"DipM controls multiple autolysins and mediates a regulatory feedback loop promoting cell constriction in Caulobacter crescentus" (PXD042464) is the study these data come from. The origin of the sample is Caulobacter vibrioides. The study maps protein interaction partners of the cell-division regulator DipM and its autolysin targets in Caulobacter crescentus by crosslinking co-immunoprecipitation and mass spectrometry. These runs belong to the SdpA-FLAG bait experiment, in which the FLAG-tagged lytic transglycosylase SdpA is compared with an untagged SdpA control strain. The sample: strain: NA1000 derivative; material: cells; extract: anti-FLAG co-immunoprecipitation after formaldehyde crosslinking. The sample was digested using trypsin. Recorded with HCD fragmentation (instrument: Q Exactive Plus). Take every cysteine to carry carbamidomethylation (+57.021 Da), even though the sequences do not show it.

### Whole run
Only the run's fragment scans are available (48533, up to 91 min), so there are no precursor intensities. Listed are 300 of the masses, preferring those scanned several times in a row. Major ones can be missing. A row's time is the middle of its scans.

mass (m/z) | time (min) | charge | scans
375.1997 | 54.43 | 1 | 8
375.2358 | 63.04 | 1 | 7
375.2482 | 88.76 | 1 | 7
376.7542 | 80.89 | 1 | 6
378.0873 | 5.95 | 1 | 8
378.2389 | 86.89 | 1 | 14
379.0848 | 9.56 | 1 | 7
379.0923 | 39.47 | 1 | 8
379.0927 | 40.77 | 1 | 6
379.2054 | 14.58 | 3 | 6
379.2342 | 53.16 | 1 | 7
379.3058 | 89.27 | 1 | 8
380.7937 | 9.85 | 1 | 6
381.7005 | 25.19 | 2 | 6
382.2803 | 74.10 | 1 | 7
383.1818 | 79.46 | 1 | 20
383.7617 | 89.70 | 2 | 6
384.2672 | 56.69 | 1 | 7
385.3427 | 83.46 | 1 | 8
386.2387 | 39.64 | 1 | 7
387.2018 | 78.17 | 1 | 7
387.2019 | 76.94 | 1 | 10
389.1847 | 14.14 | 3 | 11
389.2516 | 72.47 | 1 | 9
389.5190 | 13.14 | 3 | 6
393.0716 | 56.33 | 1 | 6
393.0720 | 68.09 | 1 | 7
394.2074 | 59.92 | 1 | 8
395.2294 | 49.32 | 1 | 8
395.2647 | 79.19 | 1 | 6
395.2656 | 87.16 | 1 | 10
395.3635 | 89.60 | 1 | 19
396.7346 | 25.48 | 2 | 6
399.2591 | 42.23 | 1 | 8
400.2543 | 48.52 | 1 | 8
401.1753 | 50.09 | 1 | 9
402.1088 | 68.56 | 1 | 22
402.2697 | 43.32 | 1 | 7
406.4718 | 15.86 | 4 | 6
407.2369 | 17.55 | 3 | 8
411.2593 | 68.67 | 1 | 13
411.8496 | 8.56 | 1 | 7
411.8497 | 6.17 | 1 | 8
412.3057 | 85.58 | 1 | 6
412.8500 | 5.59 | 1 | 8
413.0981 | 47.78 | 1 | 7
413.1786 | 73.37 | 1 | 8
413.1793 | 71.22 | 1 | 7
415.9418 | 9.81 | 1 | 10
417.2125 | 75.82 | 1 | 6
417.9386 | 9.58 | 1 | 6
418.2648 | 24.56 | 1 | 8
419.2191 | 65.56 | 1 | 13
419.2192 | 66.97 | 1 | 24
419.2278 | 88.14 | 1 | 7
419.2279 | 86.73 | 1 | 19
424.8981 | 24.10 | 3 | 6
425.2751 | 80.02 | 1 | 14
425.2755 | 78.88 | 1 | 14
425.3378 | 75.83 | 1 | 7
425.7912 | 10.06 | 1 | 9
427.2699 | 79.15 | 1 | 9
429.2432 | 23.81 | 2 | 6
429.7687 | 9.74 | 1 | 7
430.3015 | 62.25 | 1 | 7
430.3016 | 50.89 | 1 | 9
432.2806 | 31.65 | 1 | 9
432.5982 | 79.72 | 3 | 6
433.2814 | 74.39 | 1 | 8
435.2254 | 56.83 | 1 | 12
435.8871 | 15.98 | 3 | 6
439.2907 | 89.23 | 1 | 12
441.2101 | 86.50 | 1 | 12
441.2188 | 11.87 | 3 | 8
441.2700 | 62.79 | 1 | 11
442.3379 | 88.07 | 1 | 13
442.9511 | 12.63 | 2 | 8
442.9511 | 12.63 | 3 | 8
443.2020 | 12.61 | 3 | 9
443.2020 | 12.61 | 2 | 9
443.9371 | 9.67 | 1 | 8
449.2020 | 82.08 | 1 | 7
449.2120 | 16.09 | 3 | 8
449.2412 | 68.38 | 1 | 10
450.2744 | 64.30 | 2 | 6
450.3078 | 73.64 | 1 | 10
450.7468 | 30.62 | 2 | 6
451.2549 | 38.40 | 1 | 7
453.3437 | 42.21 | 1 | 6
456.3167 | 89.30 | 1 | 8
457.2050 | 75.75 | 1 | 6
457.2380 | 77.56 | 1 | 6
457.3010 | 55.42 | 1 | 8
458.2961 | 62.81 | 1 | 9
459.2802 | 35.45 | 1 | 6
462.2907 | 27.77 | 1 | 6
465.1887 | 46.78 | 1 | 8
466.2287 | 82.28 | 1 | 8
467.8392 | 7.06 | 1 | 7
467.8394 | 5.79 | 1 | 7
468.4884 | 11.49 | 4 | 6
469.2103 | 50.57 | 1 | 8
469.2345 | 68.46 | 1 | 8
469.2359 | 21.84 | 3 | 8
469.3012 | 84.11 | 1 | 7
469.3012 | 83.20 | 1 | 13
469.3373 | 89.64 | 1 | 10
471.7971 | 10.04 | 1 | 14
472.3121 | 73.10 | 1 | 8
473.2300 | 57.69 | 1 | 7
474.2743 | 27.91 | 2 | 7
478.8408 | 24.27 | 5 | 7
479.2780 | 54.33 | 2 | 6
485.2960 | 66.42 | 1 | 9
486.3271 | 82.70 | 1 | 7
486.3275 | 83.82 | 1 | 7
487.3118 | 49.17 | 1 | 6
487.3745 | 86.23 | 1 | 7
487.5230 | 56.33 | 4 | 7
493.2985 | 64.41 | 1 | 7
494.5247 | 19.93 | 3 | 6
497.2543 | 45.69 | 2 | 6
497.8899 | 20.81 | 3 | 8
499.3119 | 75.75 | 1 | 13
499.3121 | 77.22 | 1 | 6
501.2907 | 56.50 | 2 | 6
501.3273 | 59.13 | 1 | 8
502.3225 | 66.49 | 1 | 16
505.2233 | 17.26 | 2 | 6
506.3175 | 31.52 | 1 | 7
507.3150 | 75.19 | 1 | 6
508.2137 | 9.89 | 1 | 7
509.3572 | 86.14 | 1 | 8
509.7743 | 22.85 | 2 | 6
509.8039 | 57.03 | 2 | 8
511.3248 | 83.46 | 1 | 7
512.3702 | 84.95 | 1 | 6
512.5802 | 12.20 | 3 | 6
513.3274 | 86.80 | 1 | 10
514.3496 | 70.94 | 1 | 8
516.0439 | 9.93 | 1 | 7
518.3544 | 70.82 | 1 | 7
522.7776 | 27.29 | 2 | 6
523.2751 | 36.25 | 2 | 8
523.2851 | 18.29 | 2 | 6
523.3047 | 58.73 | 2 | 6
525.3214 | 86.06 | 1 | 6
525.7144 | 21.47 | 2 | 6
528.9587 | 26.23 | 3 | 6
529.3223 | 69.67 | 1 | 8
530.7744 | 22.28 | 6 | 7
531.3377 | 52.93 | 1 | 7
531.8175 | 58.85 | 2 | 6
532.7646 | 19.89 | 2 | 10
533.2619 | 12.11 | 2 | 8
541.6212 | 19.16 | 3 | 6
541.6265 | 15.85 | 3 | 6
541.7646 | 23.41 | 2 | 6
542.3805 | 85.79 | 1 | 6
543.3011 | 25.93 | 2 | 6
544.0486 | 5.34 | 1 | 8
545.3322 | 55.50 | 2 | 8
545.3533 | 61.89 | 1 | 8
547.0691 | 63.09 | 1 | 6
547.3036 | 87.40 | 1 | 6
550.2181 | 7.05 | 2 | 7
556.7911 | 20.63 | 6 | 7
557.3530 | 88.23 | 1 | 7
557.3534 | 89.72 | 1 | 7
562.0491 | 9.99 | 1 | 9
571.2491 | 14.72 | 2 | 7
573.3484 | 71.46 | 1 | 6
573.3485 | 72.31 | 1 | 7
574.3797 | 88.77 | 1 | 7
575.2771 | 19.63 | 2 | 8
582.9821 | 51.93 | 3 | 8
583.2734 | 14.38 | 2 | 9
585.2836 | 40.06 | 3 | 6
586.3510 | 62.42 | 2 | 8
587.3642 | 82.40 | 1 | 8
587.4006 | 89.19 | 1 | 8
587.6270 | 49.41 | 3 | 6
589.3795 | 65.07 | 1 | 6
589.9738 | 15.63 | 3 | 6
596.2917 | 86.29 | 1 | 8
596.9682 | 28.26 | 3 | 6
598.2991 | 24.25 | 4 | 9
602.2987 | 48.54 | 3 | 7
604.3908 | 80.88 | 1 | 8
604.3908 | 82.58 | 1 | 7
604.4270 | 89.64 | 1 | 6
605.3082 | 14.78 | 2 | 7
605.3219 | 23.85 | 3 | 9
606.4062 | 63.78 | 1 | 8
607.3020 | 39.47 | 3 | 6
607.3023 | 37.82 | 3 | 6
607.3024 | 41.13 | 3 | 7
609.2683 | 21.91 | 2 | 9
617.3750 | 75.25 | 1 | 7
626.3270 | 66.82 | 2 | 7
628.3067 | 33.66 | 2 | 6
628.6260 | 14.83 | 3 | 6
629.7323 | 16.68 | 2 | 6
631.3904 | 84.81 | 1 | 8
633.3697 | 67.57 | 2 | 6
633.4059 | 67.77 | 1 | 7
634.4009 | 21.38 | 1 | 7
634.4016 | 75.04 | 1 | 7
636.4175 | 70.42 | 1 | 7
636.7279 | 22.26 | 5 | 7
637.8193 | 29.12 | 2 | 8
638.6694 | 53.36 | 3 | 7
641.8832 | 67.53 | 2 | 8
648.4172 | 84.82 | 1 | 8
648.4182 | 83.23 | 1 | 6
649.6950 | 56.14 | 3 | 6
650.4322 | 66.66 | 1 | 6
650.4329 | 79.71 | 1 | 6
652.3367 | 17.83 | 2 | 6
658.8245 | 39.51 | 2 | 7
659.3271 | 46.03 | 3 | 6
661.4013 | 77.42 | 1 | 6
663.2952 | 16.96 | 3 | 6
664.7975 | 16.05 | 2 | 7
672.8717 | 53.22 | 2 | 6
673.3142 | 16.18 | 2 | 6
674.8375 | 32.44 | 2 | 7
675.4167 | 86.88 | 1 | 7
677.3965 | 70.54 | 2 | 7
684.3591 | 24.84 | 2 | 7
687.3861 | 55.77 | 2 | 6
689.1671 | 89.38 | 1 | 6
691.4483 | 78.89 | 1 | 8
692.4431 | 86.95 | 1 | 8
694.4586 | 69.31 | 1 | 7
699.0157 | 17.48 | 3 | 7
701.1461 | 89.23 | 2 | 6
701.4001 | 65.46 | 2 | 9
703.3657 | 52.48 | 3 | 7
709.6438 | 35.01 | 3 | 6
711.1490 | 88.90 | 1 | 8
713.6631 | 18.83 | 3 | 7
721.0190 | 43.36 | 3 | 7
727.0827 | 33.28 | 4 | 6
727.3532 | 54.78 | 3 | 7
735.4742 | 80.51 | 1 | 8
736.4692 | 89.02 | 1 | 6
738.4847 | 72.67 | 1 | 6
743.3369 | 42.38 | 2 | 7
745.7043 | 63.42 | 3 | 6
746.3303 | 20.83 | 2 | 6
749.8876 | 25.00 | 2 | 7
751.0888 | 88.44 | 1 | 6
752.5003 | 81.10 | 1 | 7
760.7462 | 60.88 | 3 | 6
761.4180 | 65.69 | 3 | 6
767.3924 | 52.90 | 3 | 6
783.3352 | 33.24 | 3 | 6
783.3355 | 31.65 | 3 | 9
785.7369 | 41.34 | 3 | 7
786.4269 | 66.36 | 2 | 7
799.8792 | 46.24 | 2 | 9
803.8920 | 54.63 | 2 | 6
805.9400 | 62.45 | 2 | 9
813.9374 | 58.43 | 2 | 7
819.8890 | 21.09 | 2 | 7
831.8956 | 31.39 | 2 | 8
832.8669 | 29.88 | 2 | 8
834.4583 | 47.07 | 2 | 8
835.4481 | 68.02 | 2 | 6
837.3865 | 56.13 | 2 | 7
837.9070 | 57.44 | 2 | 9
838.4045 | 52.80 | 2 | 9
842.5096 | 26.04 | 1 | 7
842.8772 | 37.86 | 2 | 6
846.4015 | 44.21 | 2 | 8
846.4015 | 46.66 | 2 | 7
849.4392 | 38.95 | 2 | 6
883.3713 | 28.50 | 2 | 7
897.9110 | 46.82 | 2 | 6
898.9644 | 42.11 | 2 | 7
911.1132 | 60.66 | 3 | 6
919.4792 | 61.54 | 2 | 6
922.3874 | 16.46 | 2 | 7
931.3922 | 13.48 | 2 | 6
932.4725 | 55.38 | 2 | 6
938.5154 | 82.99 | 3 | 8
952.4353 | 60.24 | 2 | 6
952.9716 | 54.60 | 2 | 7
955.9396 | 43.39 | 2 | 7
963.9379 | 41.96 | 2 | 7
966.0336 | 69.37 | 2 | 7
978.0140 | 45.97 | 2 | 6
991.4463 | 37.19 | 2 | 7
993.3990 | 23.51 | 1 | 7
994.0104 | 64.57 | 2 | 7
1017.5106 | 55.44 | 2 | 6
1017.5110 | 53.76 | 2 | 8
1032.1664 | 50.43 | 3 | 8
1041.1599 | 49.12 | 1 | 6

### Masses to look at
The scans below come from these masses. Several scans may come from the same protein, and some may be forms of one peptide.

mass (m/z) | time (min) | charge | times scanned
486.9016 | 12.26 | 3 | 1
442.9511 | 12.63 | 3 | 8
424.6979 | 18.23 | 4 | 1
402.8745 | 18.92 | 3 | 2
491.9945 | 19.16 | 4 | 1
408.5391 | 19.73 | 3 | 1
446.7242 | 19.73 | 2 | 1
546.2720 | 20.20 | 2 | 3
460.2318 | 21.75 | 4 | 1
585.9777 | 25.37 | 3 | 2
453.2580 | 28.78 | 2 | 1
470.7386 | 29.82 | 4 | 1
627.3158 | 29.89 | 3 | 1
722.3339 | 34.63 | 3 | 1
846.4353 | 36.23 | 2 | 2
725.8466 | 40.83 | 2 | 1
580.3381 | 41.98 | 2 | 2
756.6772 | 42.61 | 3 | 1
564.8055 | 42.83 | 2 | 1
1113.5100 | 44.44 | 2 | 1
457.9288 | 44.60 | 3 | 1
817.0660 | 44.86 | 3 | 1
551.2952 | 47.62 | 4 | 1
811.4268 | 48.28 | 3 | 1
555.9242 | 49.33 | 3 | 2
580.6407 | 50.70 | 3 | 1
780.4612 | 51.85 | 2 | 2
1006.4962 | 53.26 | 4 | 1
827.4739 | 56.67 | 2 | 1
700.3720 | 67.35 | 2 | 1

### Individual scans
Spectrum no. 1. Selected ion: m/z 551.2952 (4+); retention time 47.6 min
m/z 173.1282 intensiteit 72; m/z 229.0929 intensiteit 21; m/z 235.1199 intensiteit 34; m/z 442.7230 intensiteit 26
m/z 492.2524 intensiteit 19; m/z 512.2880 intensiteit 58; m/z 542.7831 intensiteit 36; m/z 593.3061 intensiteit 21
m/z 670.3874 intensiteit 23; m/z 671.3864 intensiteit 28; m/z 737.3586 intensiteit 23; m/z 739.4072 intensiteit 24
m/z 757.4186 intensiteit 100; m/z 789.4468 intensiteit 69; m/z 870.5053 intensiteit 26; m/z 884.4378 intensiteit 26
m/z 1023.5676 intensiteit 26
What each peak is:
y8++ 442.7230
y9++ 492.2524
y10++ 542.7831
y11++ 593.3061
b6 670.3874
y7 737.3586
b7-H2O 739.4072
b7 757.4186
b8 870.5053
y8 884.4378
Sequence: RLITGESLFTTVFTHHGTGK (0.90)

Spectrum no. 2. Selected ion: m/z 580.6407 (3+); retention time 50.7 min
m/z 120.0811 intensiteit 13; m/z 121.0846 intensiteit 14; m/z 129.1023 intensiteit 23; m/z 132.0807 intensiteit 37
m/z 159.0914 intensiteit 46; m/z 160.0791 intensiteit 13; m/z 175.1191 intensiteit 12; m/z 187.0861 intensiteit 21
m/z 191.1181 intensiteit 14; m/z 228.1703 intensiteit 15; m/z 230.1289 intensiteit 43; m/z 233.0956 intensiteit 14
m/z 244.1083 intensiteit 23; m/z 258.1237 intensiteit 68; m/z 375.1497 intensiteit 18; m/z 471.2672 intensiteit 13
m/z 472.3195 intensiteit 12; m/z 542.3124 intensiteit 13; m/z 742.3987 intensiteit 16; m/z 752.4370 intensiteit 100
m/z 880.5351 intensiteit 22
What each peak is:
immonium W 159.0914
y1 175.1191
VK internal 228.1703
a2 230.1289
GW internal 244.1083
b2 258.1237
MGW internal 375.1497
y5 471.2672
y8 752.4370
y9 880.5351
Sequence: AWEMGWVKPLAAGPAR (0.90)

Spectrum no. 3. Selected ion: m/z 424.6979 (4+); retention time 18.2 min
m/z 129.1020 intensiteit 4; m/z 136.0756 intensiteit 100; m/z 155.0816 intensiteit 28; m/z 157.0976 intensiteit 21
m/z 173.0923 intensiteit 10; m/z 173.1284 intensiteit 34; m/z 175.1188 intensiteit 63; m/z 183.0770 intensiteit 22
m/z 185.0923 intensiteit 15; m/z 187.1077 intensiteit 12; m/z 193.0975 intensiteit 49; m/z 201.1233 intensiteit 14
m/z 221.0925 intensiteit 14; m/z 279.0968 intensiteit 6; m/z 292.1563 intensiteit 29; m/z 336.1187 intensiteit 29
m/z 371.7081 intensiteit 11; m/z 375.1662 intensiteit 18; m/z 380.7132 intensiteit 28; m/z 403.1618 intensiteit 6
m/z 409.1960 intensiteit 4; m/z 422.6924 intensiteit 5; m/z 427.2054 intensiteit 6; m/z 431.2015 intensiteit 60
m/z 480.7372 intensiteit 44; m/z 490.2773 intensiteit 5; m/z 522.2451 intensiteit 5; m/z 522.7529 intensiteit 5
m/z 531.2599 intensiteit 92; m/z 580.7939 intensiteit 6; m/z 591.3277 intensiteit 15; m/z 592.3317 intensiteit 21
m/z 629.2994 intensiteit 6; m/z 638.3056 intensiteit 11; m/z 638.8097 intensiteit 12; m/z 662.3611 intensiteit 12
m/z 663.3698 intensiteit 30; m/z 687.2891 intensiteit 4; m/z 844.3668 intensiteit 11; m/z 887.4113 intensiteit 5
What each peak is:
immonium Y 136.0756
a2 173.0923
VT-CO internal 173.1284
y1 175.1188
b2-H2O 183.0770
GY-CO internal 193.0975
VT internal 201.1233
GY internal 221.0925
YD internal 279.0968
y4++ 292.1563
GYD internal 336.1187
b4-H2O 403.1618
y3-H2O 409.1960
y6-NH3++ 422.6924
y3 427.2054
y6++ 431.2015
y7++ 480.7372
y8++ 531.2599
y9++ 580.7939
y10-H2O++ 629.2994
y10++ 638.3056
y10++ isotope 638.8097
y6-NH3 844.3668
Sequence: EAGYDVTVYDRHDR (0.99)

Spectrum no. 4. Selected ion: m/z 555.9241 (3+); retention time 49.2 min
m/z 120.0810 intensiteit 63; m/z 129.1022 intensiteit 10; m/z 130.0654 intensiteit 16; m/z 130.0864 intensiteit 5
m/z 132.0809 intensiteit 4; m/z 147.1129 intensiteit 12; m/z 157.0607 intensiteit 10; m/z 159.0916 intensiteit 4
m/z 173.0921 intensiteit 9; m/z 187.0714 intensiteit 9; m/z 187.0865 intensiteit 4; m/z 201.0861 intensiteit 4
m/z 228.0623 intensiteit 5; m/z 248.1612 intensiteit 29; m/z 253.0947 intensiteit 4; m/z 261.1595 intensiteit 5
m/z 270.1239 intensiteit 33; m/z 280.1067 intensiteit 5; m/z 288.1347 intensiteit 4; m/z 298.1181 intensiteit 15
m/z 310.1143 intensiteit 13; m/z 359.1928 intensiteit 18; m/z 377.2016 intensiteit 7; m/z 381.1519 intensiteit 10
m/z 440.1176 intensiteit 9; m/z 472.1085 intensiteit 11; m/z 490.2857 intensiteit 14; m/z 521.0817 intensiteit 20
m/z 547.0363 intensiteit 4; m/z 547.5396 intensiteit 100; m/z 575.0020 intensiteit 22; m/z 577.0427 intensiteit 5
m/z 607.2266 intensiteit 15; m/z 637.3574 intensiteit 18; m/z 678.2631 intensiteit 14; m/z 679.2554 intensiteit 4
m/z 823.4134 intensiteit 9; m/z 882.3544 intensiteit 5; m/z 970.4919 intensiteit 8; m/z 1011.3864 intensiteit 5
What each peak is:
immonium F 120.0810
y1-H2O 129.1022
y1-NH3 130.0864
y1 147.1129
immonium W 159.0916
GE internal 187.0714
y2 248.1612
DH internal 253.0947
FL internal 261.1595
a2 288.1347
b2-H2O 298.1181
GDH internal 310.1143
y3-H2O 359.1928
y3 377.2016
GDHA internal 381.1519
y4 490.2857
b5-H2O 607.2266
y5 637.3574
b6-H2O 678.2631
y7 823.4134
b8-H2O 882.3544
y8 970.4919
b9-H2O 1011.3864
Sequence: EWGDHAFGEFLETK (0.99)

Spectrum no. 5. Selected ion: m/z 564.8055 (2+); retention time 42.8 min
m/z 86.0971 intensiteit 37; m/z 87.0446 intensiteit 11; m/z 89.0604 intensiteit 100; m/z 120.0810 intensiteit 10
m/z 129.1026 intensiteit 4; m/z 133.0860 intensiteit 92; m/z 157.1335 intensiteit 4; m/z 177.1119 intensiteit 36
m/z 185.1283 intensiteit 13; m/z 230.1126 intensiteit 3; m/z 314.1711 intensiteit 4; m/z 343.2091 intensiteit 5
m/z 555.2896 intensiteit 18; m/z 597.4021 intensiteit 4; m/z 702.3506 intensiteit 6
What each peak is:
immonium L/I 86.0971
immonium F 120.0810
a2 157.1335
b2 185.1283
b3 314.1711
y3 343.2091
y5 555.2896
y6 702.3506
Sequence: LAELFPDAPR (0.99)

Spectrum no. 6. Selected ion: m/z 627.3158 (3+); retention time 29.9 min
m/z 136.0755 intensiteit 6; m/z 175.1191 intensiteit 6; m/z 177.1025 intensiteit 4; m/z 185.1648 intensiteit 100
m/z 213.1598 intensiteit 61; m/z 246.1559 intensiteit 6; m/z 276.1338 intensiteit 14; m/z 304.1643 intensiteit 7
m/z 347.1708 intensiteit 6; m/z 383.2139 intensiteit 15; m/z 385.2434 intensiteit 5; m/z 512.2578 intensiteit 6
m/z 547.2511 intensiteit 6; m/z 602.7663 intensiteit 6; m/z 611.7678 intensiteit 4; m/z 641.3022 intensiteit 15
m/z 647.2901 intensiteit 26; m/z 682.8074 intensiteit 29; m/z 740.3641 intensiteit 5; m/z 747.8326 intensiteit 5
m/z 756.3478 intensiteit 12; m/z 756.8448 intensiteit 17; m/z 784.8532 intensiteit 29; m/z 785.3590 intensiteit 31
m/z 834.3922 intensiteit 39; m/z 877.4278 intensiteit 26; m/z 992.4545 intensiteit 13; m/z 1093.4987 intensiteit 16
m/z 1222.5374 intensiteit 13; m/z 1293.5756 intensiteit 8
What each peak is:
y1 175.1191
a2 185.1648
b2 213.1598
y2 246.1559
GFA internal 276.1338
VGF internal 304.1643
GFAA internal 347.1708
y3 383.2139
y4 512.2578
y9++ 547.2511
y10-H2O++ 602.7663
y10++ 611.7678
y5 641.3022
y11++ 647.2901
y12++ 682.8074
y6 740.3641
y13-NH3++ 747.8326
y13++ 756.3478
y13++ isotope 756.8448
y14++ 784.8532
y14++ isotope 785.3590
y15++ 834.3922
y7 877.4278
y8 992.4545
y9 1093.4987
y10 1222.5374
y11 1293.5756
Sequence: LVVGFAAETDHVEEHAR (0.99)

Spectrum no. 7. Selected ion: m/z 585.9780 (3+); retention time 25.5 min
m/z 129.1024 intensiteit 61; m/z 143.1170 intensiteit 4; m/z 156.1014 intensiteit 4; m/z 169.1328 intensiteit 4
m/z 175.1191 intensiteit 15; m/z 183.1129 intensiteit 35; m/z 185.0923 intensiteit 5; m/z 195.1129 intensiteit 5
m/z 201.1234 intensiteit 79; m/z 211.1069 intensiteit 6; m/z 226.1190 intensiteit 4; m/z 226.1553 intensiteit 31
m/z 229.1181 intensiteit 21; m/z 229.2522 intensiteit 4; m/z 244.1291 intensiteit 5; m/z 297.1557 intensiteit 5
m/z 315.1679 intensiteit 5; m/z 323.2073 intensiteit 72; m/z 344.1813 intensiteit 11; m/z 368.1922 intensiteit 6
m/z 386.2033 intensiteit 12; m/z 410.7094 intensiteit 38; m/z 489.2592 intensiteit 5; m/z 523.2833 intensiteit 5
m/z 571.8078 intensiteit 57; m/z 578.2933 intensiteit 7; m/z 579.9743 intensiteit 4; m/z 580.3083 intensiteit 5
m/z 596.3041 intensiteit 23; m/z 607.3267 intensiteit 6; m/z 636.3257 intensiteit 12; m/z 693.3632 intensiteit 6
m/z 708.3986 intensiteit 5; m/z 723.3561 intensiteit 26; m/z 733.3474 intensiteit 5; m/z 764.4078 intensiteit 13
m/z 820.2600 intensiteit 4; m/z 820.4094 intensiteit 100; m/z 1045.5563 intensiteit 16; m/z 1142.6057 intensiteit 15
What each peak is:
y1 175.1191
PS internal 185.0923
PP internal 195.1129
a2 201.1234
b2-H2O 211.1069
PK internal 226.1553
b2 229.1181
DK internal 244.1291
ADK internal 315.1679
PPK internal 323.2073
ADKA internal 386.2033
y6++ 410.7094
y3 489.2592
y8++ 523.2833
y9++ 571.8078
prec-H2O+++ 579.9743
prec-H2O+++ isotope 580.3083
b6-H2O 596.3041
y10++ 607.3267
y4 636.3257
b7-H2O 693.3632
y5 723.3561
y13++ 764.4078
y6 820.4094
y8 1045.5563
y9 1142.6057
Sequence: EVADKAPPKPSFWQR (0.99)

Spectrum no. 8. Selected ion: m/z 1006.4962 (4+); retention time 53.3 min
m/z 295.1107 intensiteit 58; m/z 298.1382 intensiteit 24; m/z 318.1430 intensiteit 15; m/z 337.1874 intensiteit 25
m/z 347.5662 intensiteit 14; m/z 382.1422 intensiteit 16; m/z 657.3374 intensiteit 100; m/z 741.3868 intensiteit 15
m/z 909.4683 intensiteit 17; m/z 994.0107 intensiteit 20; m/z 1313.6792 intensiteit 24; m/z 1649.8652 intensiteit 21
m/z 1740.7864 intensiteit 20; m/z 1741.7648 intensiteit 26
What each peak is:
b2 295.1107
PAE internal 298.1382
b3-CH4SO 318.1430
PAPA internal 337.1874
b3 382.1422
y12++ 657.3374
y14++ 741.3868
y18++ 909.4683
y12 1313.6792
y16 1649.8652
b16 1740.7864
Sequence: M(ox)FSPFAYVRPEDAAAAPAEPAPAPAPAPPSDDSLADLKR (0.60)

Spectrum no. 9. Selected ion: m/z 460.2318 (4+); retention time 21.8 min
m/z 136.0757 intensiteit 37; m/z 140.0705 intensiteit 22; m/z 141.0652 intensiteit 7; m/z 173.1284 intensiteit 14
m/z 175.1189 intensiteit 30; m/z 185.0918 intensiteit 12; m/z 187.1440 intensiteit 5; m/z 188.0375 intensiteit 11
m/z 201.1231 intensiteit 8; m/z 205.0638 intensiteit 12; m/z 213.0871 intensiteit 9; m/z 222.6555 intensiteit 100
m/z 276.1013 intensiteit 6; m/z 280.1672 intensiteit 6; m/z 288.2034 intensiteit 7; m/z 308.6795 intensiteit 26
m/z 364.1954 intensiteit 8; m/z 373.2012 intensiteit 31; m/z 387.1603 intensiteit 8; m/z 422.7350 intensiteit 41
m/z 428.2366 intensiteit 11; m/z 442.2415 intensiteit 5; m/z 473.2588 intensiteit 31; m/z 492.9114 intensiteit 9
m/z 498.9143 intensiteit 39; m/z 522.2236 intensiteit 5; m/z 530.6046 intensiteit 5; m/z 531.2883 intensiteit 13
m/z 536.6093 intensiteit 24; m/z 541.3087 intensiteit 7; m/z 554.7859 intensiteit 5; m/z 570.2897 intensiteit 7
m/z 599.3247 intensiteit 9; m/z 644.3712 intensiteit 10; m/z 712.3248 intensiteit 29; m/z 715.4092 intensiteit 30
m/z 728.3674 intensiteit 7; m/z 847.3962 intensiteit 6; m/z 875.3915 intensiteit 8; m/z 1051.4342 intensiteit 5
What each peak is:
immonium Y 136.0757
TV-CO internal 173.1284
y1 175.1189
TV internal 201.1231
b2-H2O 213.0871
y3++ 222.6555
y4++ 280.1672
y5++ 308.6795
y6-H2O++ 364.1954
y6++ 373.2012
DRD internal 387.1603
y7++ 422.7350
GDLR internal 442.2415
y8++ 473.2588
y12+++ 498.9143
y13+++ 536.6093
y9++ 554.7859
y14+++ 570.2897
y5-NH3 599.3247
b6-H2O 712.3248
y6-NH3 728.3674
b7-H2O 875.3915
Sequence: ETIDRDYTVEGDLRR (0.99)

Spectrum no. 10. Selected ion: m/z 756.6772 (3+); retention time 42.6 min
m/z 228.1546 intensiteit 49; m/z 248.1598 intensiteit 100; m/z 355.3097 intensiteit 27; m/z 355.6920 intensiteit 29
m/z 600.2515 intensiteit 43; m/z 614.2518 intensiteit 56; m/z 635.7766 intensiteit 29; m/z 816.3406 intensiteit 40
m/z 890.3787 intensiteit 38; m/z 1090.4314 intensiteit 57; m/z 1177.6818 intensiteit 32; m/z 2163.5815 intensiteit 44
What each peak is:
y2 248.1598
b11++ 614.2518
b15++ 816.3406
b10 1090.4314
Sequence: MSGNGREWGDHAFGEFLETK (0.60)

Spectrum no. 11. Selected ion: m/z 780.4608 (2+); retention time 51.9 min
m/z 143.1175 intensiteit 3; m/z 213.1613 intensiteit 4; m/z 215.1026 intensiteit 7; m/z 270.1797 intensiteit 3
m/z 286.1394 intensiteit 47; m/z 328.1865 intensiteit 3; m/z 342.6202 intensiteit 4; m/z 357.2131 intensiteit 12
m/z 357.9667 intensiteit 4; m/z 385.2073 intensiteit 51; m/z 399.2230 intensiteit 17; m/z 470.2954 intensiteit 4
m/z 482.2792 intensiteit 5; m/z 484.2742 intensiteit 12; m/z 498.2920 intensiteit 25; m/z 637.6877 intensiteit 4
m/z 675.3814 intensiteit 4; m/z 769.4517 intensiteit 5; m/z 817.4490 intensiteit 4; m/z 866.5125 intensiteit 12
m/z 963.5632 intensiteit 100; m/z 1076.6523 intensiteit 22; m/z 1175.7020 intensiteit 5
What each peak is:
VL internal 213.1613
b2 215.1026
AVV internal 270.1797
b3 286.1394
a4 357.2131
b4 385.2073
y10++ 482.2792
b5 484.2742
y8 769.4517
y9 866.5125
y10 963.5632
y11 1076.6523
y12 1175.7020
Sequence: VDAVVLPPPAQALAAK (0.90)

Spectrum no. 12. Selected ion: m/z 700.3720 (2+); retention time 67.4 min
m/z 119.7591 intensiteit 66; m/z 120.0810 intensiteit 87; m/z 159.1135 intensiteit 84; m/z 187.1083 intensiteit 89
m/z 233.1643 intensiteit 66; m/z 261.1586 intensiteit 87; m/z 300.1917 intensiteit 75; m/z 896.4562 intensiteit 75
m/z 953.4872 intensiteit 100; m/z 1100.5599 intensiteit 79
What each peak is:
immonium F 120.0810
a2 159.1135
b2 187.1083
LF-CO internal 233.1643
LF internal 261.1586
b3 300.1917
y8 896.4562
y9 953.4872
y10 1100.5599
Sequence: SVLFGGEGLFFAR (0.90)

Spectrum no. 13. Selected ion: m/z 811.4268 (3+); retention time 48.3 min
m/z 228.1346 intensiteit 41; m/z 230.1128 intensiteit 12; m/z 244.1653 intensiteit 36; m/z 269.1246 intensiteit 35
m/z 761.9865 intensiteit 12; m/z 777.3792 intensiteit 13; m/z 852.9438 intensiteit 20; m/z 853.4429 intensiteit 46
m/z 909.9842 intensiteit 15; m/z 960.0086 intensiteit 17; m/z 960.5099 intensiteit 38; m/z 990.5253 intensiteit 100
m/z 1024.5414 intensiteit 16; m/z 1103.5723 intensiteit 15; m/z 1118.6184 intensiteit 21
What each peak is:
b3 228.1346
QT internal 230.1128
y2 244.1653
y16++ 852.9438
y18++ 960.0086
y18++ isotope 960.5099
y9 990.5253
y10 1118.6184
Sequence: AGVSAQTLSEADALKPTFNSLSPK (0.90)

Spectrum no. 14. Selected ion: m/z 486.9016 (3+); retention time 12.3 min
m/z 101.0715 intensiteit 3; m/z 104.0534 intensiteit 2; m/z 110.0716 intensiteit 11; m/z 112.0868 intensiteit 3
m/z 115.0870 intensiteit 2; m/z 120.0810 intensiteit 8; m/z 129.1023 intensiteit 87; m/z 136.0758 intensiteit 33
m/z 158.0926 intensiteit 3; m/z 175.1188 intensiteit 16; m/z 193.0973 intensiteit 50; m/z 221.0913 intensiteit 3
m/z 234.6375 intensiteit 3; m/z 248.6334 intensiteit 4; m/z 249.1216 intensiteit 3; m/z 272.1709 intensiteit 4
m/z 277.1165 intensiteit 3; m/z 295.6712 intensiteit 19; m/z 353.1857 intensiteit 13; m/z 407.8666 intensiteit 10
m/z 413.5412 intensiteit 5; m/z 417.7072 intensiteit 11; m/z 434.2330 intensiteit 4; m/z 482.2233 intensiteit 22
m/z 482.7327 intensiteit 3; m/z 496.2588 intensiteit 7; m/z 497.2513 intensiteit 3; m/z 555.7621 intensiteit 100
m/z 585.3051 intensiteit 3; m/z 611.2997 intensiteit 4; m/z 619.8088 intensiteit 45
What each peak is:
immonium R-NH3 112.0868
immonium F 120.0810
immonium Y 136.0758
y1-NH3 158.0926
y1 175.1188
a2 193.0973
b2 221.0913
b4++ 248.6334
FE-CO internal 249.1216
FE internal 277.1165
y5++ 295.6712
y6++ 353.1857
y10+++ 413.5412
y7++ 417.7072
y4 434.2330
y8++ 482.2233
b4 496.2588
y9++ 555.7621
y10-NH3++ 611.2997
y10++ 619.8088
Sequence: GYKFEEDRGTTR (0.90)

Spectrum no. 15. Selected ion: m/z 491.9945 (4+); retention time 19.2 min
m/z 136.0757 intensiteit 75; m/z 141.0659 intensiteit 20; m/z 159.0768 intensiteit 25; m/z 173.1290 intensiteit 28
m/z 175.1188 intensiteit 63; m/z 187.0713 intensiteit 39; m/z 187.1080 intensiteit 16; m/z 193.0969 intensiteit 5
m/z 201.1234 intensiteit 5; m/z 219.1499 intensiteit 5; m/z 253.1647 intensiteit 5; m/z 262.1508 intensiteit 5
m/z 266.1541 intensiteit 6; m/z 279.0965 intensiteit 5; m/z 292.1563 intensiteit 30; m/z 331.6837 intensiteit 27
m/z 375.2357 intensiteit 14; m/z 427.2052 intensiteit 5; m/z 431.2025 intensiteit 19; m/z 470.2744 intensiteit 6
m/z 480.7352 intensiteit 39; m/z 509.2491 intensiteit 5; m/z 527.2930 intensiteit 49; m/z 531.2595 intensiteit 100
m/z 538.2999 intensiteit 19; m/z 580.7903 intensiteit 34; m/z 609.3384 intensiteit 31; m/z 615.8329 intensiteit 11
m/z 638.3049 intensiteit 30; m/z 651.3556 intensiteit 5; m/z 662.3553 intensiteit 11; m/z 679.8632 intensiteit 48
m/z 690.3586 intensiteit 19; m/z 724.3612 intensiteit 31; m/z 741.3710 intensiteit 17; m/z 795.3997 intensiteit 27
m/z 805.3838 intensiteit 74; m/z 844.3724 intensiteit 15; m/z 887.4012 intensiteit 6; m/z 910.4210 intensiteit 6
Compared with scan 3, this peptide measures about 269.19 Da heavier. The peaks in common include that scan's y1, y3, y4++, y6++, y7++, y8++, y9++ and y10++.
What each peak is:
immonium Y 136.0757
VT-CO internal 173.1290
y1 175.1188
VT internal 201.1234
b2-NH3 253.1647
YD internal 279.0965
y4++ 292.1563
y3 427.2052
y6++ 431.2025
b4 470.2744
y7++ 480.7352
b5 527.2930
y8++ 531.2595
y9++ 580.7903
y10++ 638.3049
b6 690.3586
b7 805.3838
y6-NH3 844.3724
Sequence: LREAGYDVTVYDRHDR (0.99)
Looks chimeric with: ADADAYLSR, charge 2, m/z 491.23; its peaks: b2 187.0713, y2 262.1508, y3 375.2357, y4 538.2999, y5 609.3384, y6 724.3612, y7 795.3997, y8 910.4210

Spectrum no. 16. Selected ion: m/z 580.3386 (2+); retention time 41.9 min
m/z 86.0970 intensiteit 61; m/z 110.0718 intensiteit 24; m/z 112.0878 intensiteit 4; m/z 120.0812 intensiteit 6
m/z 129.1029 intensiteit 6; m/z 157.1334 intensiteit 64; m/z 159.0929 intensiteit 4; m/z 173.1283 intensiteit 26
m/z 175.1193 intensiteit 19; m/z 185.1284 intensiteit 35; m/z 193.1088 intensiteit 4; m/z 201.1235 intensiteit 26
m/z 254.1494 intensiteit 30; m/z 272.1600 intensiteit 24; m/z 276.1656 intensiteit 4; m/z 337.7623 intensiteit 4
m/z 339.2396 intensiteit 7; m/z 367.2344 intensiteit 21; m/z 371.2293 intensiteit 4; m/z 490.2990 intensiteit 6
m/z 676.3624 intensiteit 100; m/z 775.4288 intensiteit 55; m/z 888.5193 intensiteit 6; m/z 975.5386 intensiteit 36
What each peak is:
immonium L/I 86.0970
immonium R-NH3 112.0878
a2 157.1334
LS-CO internal 173.1283
y1 175.1193
b2 185.1284
LS internal 201.1235
b3-H2O 254.1494
b3 272.1600
y2 276.1656
b4-H2O 367.2344
y4 490.2990
y6 676.3624
y7 775.4288
y8 888.5193
y9 975.5386
Sequence: ALSLVGETLTR (0.99)

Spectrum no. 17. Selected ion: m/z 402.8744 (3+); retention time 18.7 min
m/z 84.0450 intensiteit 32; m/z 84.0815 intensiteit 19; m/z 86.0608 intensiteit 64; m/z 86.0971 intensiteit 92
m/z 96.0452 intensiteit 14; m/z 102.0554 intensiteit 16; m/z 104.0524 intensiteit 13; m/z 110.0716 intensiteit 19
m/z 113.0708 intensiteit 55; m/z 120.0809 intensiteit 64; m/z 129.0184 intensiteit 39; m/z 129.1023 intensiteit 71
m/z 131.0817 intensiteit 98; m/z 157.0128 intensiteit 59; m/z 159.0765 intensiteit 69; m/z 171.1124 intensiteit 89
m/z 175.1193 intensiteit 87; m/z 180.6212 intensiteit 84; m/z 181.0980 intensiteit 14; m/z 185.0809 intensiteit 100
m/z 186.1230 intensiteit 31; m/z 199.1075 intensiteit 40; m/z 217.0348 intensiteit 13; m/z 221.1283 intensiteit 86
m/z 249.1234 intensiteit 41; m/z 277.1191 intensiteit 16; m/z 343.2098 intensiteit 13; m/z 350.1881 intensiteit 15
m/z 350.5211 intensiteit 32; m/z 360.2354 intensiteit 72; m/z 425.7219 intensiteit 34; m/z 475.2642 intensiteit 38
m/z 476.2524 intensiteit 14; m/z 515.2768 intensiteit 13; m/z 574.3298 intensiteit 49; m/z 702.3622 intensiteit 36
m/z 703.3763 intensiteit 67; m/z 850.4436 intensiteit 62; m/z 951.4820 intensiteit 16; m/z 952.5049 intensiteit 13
What each peak is: -
Sequence: not identified

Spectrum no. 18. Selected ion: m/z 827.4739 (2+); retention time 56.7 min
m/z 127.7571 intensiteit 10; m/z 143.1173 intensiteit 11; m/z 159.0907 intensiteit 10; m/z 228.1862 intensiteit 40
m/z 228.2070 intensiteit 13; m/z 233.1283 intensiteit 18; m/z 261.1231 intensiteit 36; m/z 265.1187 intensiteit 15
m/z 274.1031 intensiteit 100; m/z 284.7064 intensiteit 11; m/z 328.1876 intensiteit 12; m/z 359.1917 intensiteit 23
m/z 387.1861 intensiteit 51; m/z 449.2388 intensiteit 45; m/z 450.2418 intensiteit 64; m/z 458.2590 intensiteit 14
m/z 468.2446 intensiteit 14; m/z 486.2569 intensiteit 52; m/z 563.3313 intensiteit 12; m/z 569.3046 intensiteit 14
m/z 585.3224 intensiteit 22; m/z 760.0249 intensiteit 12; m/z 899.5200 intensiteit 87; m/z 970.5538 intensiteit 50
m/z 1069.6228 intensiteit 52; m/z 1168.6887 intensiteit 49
What each peak is:
b3 274.1031
DLV internal 328.1876
a4 359.1917
b4 387.1861
a5 458.2590
b5-H2O 468.2446
b5 486.2569
b6 585.3224
y9 899.5200
y10 970.5538
y11 1069.6228
y12 1168.6887
Sequence: SADLVVVAPATADLIAK (0.90)

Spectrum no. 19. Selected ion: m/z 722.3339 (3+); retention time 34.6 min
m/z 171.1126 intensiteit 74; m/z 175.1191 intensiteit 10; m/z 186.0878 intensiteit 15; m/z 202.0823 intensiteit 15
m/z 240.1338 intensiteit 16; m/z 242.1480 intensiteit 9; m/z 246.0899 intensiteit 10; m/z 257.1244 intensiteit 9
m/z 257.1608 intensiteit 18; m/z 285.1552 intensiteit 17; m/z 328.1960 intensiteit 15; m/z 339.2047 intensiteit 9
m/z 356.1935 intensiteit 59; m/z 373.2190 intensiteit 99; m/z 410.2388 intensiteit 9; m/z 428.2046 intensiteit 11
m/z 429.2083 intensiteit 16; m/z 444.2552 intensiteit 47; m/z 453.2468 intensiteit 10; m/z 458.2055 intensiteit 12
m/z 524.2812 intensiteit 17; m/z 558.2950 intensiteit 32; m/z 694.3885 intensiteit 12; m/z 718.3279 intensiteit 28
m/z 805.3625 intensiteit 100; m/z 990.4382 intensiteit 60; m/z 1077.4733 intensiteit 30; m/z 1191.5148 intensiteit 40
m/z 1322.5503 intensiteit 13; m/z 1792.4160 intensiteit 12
What each peak is:
b2 171.1126
y1 175.1191
GQ internal 186.0878
NS internal 202.0823
b3 242.1480
MN internal 246.0899
VAGG internal 285.1552
a5 328.1960
b5 356.1935
y3 373.2190
y4 444.2552
y8-H2O++ 458.2055
y5 558.2950
b9-H2O 694.3885
y6 718.3279
y7 805.3625
y9 990.4382
y10 1077.4733
y11 1191.5148
y12 1322.5503
Sequence: AVAGGVASVMMNSGQSCNAPTR (0.99)

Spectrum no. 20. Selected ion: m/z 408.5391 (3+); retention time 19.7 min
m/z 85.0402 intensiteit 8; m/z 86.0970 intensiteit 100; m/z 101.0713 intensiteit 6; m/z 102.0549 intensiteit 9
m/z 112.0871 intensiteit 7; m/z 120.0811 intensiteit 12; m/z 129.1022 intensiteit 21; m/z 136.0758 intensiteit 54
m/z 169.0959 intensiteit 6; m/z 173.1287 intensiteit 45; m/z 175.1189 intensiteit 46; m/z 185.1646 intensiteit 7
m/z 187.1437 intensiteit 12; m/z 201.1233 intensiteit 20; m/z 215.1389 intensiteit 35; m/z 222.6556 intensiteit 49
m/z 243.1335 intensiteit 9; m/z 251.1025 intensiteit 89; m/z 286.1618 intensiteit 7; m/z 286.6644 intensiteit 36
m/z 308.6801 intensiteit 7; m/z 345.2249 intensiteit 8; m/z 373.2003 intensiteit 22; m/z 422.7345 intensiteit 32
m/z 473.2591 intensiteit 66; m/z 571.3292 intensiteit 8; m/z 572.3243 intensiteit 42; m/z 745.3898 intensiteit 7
Against scan 9, the neutral mass is about 614.30 Da lighter. Shared peaks include that scan's y1, y3++, y5++, y6++, y7++ and y8++.
What each peak is:
immonium L/I 86.0970
immonium E 102.0549
immonium R-NH3 112.0871
immonium Y 136.0758
TV-CO internal 173.1287
y1 175.1189
TV internal 201.1233
y3++ 222.6556
a2 251.1025
y5++ 308.6801
y6++ 373.2003
y7++ 422.7345
y8++ 473.2591
y6 745.3898
Sequence: DYTVEGDLRR (0.99)

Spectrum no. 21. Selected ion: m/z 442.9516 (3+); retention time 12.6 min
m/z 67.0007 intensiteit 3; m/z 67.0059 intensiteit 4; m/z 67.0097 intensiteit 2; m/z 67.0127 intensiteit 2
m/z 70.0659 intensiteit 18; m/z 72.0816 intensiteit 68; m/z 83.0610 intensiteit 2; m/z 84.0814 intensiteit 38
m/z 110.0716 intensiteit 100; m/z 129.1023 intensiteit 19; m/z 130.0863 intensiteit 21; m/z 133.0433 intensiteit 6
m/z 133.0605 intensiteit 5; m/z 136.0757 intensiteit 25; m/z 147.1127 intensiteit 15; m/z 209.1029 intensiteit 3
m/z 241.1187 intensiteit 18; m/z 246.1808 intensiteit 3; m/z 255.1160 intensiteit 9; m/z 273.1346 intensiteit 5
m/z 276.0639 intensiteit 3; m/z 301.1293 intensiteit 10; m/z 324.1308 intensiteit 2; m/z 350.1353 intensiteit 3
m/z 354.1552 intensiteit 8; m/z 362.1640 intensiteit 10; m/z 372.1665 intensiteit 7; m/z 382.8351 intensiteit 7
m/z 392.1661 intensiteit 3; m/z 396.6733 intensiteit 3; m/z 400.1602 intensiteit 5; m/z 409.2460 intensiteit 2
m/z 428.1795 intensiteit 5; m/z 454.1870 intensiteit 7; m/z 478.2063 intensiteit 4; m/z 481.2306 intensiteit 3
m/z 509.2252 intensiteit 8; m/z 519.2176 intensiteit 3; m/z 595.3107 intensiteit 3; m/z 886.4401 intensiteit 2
What each peak is: -
Sequence: none found

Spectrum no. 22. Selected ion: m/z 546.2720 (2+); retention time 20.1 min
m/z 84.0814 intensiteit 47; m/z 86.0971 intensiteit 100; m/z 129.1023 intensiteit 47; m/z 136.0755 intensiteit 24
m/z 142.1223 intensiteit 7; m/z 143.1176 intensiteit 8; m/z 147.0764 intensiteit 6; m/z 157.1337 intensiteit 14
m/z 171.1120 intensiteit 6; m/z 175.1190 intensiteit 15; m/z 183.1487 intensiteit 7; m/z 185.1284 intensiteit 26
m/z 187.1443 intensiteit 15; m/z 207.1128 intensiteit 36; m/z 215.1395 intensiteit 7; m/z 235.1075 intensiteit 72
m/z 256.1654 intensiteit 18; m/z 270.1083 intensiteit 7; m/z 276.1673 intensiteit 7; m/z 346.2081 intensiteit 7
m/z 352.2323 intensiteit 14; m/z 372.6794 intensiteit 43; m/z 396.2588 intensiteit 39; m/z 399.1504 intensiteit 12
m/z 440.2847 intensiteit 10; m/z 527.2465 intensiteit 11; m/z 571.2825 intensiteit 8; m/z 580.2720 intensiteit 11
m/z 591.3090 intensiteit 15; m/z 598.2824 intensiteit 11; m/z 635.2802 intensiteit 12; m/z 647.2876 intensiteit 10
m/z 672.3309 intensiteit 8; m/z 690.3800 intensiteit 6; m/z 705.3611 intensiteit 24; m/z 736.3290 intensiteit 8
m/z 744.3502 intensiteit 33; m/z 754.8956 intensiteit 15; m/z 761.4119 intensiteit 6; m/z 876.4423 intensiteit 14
What each peak is:
immonium K-NH3 84.0814
immonium L/I 86.0971
immonium Y 136.0755
y1 147.0764
AL-CO internal 157.1337
AL internal 185.1284
a2 207.1128
b2 235.1075
PGD internal 270.1083
y3 346.2081
y7++ 372.6794
PGDE internal 399.1504
PGDEK internal 527.2465
PGDEKA internal 598.2824
y7 744.3502
Sequence: YALPGDEKAQ (0.99)

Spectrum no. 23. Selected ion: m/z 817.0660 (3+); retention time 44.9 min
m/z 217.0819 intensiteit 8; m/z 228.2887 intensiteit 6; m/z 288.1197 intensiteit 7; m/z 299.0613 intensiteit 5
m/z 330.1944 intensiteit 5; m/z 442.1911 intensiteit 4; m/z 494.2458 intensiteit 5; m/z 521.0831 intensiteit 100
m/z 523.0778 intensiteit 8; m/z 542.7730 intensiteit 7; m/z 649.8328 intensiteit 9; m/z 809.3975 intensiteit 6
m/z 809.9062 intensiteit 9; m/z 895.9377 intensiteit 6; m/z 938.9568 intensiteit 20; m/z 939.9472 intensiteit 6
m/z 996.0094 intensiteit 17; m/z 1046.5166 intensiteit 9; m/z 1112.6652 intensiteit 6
What each peak is:
b2 217.0819
b3 288.1197
b5-H2O 442.1911
y8++ 494.2458
y9++ 542.7730
y11++ 649.8328
y14++ 809.3975
y14++ isotope 809.9062
y17++ 938.9568
Sequence: TDAATLSTAGFDLTPPTEAERER (0.90)

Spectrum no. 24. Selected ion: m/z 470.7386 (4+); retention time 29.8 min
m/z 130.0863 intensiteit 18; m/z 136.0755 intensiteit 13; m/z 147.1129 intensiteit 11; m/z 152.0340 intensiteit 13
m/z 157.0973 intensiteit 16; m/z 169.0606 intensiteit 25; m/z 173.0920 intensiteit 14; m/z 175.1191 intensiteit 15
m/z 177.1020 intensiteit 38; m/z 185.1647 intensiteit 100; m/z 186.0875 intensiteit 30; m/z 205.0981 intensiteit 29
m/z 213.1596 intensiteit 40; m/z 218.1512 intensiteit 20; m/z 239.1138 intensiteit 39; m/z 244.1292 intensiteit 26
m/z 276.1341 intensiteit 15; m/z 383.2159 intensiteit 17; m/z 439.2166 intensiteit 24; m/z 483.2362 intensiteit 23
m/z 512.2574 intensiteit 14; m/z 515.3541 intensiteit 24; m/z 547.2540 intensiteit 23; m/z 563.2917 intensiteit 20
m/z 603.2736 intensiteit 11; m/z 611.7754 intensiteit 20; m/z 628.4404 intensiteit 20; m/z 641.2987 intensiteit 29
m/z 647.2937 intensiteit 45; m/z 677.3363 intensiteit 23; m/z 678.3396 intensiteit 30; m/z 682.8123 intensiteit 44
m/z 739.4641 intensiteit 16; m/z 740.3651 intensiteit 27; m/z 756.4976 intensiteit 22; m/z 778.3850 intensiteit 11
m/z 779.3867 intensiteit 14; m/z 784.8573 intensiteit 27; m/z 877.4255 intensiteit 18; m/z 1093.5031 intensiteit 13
The same neutral mass as scan 6, in a different charge state and at about the same time. Recurring here: scan 6's y6, y7, y9, y9++, y10++, y11++, y12++ and y14++.
What each peak is:
VG internal 157.0973
y1 175.1191
GF-CO internal 177.1020
a2 185.1647
GF internal 205.0981
b2 213.1596
GFA internal 276.1341
y3 383.2159
y7++ 439.2166
y4 512.2574
y9++ 547.2540
y10++ 611.7754
y5 641.2987
y11++ 647.2937
y12++ 682.8123
y6 740.3651
y14++ 784.8573
y7 877.4255
y9 1093.5031
Sequence: LVVGFAAETDHVEEHAR (0.99)

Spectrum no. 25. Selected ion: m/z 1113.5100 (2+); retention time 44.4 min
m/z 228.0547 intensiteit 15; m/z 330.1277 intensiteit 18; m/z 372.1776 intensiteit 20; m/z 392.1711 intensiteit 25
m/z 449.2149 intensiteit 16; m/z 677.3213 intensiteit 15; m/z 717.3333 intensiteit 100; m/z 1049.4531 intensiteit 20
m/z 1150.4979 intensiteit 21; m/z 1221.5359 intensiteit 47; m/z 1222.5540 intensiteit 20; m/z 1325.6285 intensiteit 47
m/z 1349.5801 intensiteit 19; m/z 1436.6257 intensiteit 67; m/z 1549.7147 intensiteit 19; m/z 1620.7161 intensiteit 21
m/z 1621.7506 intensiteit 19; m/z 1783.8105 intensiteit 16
What each peak is:
EEA internal 330.1277
b3 372.1776
y3 392.1711
b6 677.3213
y6 717.3333
y9 1049.4531
y10 1150.4979
y11 1221.5359
y12 1349.5801
y13 1436.6257
y14 1549.7147
y16 1783.8105
Sequence: LEEAYALSQATNSMPEVCGR (0.99)

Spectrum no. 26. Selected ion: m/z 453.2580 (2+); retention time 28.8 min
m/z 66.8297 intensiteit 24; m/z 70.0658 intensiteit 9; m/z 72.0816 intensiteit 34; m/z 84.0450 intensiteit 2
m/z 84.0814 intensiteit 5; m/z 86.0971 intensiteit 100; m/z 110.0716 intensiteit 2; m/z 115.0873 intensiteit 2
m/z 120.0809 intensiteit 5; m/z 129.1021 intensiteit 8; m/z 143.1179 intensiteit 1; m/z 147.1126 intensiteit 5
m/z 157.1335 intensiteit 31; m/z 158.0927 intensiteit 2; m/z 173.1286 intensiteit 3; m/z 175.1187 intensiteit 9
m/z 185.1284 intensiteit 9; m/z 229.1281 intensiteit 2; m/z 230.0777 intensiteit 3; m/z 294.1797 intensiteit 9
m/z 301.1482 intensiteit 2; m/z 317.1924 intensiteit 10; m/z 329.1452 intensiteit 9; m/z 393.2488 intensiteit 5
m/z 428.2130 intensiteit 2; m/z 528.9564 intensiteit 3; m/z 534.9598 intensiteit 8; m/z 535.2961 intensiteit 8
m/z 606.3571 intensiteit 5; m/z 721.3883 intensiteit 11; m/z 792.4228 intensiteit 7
What each peak is:
immonium V 72.0816
immonium K-NH3 84.0814
immonium L/I 86.0971
immonium F 120.0809
y1-H2O 129.1021
y1 147.1126
a2 157.1335
b2 185.1284
DGG internal 230.0777
y2 294.1797
DGGV internal 329.1452
y3 393.2488
y6 606.3571
y7 721.3883
y8 792.4228
Sequence: LADGGVVFK (0.99)

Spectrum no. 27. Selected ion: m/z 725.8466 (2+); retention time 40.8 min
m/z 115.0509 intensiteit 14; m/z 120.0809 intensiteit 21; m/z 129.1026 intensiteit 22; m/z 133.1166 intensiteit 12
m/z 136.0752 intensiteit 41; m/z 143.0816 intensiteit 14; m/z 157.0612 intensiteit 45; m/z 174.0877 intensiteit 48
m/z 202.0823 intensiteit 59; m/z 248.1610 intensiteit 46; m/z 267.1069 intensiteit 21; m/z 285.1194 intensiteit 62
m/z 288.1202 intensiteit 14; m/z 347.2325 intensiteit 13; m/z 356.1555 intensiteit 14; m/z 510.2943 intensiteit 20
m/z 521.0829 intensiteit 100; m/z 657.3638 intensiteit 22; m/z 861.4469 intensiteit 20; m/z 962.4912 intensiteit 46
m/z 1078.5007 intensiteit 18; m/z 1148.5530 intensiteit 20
What each peak is:
immonium F 120.0809
y1-H2O 129.1026
immonium Y 136.0752
a2 174.0877
b2 202.0823
y2 248.1610
b3-H2O 285.1194
TAD internal 288.1202
y3 347.2325
b4-H2O 356.1555
y4 510.2943
y5 657.3638
y7 861.4469
y8 962.4912
y10 1148.5530
Sequence: NSTADTGFFYVTK (0.99)

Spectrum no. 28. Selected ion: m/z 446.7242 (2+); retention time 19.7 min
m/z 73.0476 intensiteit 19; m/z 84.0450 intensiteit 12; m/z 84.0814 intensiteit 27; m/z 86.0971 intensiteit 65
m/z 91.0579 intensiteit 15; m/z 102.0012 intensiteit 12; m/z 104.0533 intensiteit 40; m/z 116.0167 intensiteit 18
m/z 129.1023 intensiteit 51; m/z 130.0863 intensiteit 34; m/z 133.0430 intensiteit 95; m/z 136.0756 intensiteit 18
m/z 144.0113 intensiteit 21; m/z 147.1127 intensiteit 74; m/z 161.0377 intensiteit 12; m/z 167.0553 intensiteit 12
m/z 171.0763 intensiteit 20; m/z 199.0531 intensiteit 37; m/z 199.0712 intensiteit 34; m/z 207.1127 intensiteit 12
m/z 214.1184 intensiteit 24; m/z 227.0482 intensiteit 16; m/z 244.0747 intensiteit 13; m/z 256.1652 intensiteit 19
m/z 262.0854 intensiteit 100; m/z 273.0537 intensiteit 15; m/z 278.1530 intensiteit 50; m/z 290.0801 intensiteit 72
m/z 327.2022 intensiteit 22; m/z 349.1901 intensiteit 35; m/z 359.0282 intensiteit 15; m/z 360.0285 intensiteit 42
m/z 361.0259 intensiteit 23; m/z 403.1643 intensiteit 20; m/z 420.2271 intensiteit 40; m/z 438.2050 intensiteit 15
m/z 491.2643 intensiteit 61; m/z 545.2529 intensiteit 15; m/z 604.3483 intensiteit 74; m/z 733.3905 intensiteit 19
What each peak is:
immonium E-H2O 84.0450
immonium K-NH3 84.0814
immonium L/I 86.0971
y1-H2O 129.1023
y1-NH3 130.0863
immonium Y 136.0756
y1 147.1127
a2 207.1127
prec-NH3++ 438.2050
y5 545.2529
Sequence: YALPGDEK (0.90)
Looks chimeric with: CELAAAMK, charge 2, m/z 447.21; its peaks: y2 278.1530, b2 290.0801, y3 349.1901, b3 403.1643, y4 420.2271, y5 491.2643, y6 604.3483, y7 733.3905

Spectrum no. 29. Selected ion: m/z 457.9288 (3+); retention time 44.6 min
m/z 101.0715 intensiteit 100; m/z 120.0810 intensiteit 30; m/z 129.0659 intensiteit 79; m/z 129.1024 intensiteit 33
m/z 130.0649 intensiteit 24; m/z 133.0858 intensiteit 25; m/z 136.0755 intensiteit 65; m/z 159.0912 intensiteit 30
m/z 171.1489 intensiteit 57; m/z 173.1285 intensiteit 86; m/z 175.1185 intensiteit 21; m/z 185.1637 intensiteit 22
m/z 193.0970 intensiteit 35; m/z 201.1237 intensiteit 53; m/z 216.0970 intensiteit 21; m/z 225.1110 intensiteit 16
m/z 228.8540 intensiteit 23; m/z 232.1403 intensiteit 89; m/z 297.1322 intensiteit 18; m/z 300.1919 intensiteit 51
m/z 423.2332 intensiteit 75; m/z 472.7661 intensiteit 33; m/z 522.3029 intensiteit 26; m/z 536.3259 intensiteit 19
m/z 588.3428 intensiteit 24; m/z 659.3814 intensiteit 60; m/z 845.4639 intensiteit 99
What each peak is:
a2 101.0715
b2 129.0659
immonium W 159.0912
SL-CO internal 173.1285
y1 175.1185
SL internal 201.1237
b3 216.0970
y2 232.1403
SLV internal 300.1919
y7++ 423.2332
y8++ 472.7661
y9++ 522.3029
y5 588.3428
y6 659.3814
y7 845.4639
Sequence: GASLVVWAIKDGR (0.99)

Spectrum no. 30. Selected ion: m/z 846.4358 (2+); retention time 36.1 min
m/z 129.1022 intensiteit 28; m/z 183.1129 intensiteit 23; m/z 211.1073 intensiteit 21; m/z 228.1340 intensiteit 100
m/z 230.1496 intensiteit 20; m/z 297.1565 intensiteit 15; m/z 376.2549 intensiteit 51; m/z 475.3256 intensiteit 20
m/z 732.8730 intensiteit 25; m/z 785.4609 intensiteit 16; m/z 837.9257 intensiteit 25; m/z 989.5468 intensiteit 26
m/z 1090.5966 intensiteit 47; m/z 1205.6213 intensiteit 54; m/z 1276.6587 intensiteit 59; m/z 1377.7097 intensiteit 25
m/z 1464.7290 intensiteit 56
What each peak is:
y1-H2O 129.1022
b2-NH3 211.1073
b2 228.1340
TK internal 230.1496
b3-H2O 297.1565
y3 376.2549
y4 475.3256
y13++ 732.8730
y6 785.4609
prec-NH3++ 837.9257
y8 989.5468
y9 1090.5966
y10 1205.6213
y11 1276.6587
y12 1377.7097
y13 1464.7290
Sequence: LNSTADTGFFYVTKK (0.99)

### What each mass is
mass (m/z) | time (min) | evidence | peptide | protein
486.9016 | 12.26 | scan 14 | GYKFEEDRGTTR | Aldehyde dehydrogenase (A0A0H3C6U9)
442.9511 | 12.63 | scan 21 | no label | -
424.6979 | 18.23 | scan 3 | EAGYDVTVYDRHDR | gltD
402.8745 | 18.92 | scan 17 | no label | -
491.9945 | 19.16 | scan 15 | LREAGYDVTVYDRHDR | gltD
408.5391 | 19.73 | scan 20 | DYTVEGDLRR | rpsM
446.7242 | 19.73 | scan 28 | YALPGDEK | nuoC
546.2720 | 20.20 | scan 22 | YALPGDEKAQ | nuoC
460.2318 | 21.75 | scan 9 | ETIDRDYTVEGDLRR | rpsM
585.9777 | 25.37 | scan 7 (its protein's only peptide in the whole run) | EVADKAPPKPSFWQR | Aldo-keto reductase family protein (A0A0H3C9H2) (rests on one peptide)
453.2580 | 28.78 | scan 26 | LADGGVVFK | gltD
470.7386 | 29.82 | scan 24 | LVVGFAAETDHVEEHAR | coaBC
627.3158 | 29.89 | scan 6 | LVVGFAAETDHVEEHAR | coaBC
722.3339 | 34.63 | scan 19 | AVAGGVASVMMNSGQSCNAPTR | Aldehyde dehydrogenase (A0A0H3C6U9)
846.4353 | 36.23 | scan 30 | LNSTADTGFFYVTKK | rpmG
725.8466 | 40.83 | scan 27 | NSTADTGFFYVTK | rpmG
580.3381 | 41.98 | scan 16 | ALSLVGETLTR | hemE
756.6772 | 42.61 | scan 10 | MSGNGREWGDHAFGEFLETK (uncertain) | Aldehyde dehydrogenase (A0A0H3C6U9), if the peptide is right
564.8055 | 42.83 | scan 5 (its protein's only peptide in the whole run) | LAELFPDAPR | DNA helicase RecQ (A0A0H3CDG4) (rests on one peptide)
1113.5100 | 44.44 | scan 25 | LEEAYALSQATNSMPEVCGR | gltD
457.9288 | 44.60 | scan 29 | GASLVVWAIKDGR | gltD
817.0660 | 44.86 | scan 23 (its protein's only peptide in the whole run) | TDAATLSTAGFDLTPPTEAERER | msrB (rests on one peptide)
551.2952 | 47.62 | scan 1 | RLITGESLFTTVFTHHGTGK | AIM24 family protein (A0A0H3C5S8)
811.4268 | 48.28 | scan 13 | AGVSAQTLSEADALKPTFNSLSPK | Sodium export permease protein (A0A0H3CBI4)
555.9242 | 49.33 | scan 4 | EWGDHAFGEFLETK | Aldehyde dehydrogenase (A0A0H3C6U9)
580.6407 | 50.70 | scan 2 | AWEMGWVKPLAAGPAR | gltD
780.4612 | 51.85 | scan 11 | VDAVVLPPPAQALAAK | Sodium export permease protein (A0A0H3CBI4)
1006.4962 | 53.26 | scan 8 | M(ox)FSPFAYVRPEDAAAAPAEPAPAPAPAPPSDDSLADLKR (uncertain) | Methyl-accepting chemotaxis protein (A0A0H3C4X3), if the peptide is right
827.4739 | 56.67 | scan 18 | SADLVVVAPATADLIAK | coaBC
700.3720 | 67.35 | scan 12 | SVLFGGEGLFFAR | AIM24 family protein (A0A0H3C5S8)

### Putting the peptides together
- Scans 1 and 12: 2 peptides of AIM24 family protein (CCNA_01172, A0A0H3C5S8). These scans cover residues 86-105 and 220-232 of its 280 residues.
- Scans 2, 3, 15, 25, 26 and 29: 6 peptides of Glutamate synthase (NADPH) small chain GltD (gltD, A0A0H3CCY2). These scans cover residues 77-96, 131-146, 166-181, 207-215 and 447-459 of its 481 residues.
- Scans 4, 14 and 19: 3 peptides of Aldehyde dehydrogenase (CCNA_00424, A0A0H3C6U9). These scans cover residues 120-131, 263-284 and 454-467 of its 479 residues. Scan 10 may belong here too.
- Scans 6, 18 and 24: 2 peptides of Coenzyme A biosynthesis bifunctional protein CoaBC (coaBC, A0A0H3CEG5). These scans cover residues 79-95 and 321-337 of its 398 residues.
- Scans 9 and 20: 2 peptides of Small ribosomal subunit protein uS13 (rpsM, B8H4F6). These scans cover residues 58-72 of its 122 residues.
- Scans 11 and 13: 2 peptides of Sodium export permease protein (CCNA_03407, A0A0H3CBI4). These scans cover residues 129-144 and 209-232 of its 476 residues.
- Scans 22 and 28: 2 peptides of NADH-quinone oxidoreductase subunit C (nuoC, Q9A6X2). These scans cover residues 188-197 of its 197 residues.
- Scans 27 and 30: 2 peptides of Large ribosomal subunit protein bL33 (rpmG, B8GZL9). These scans cover residues 11-25 of its 55 residues.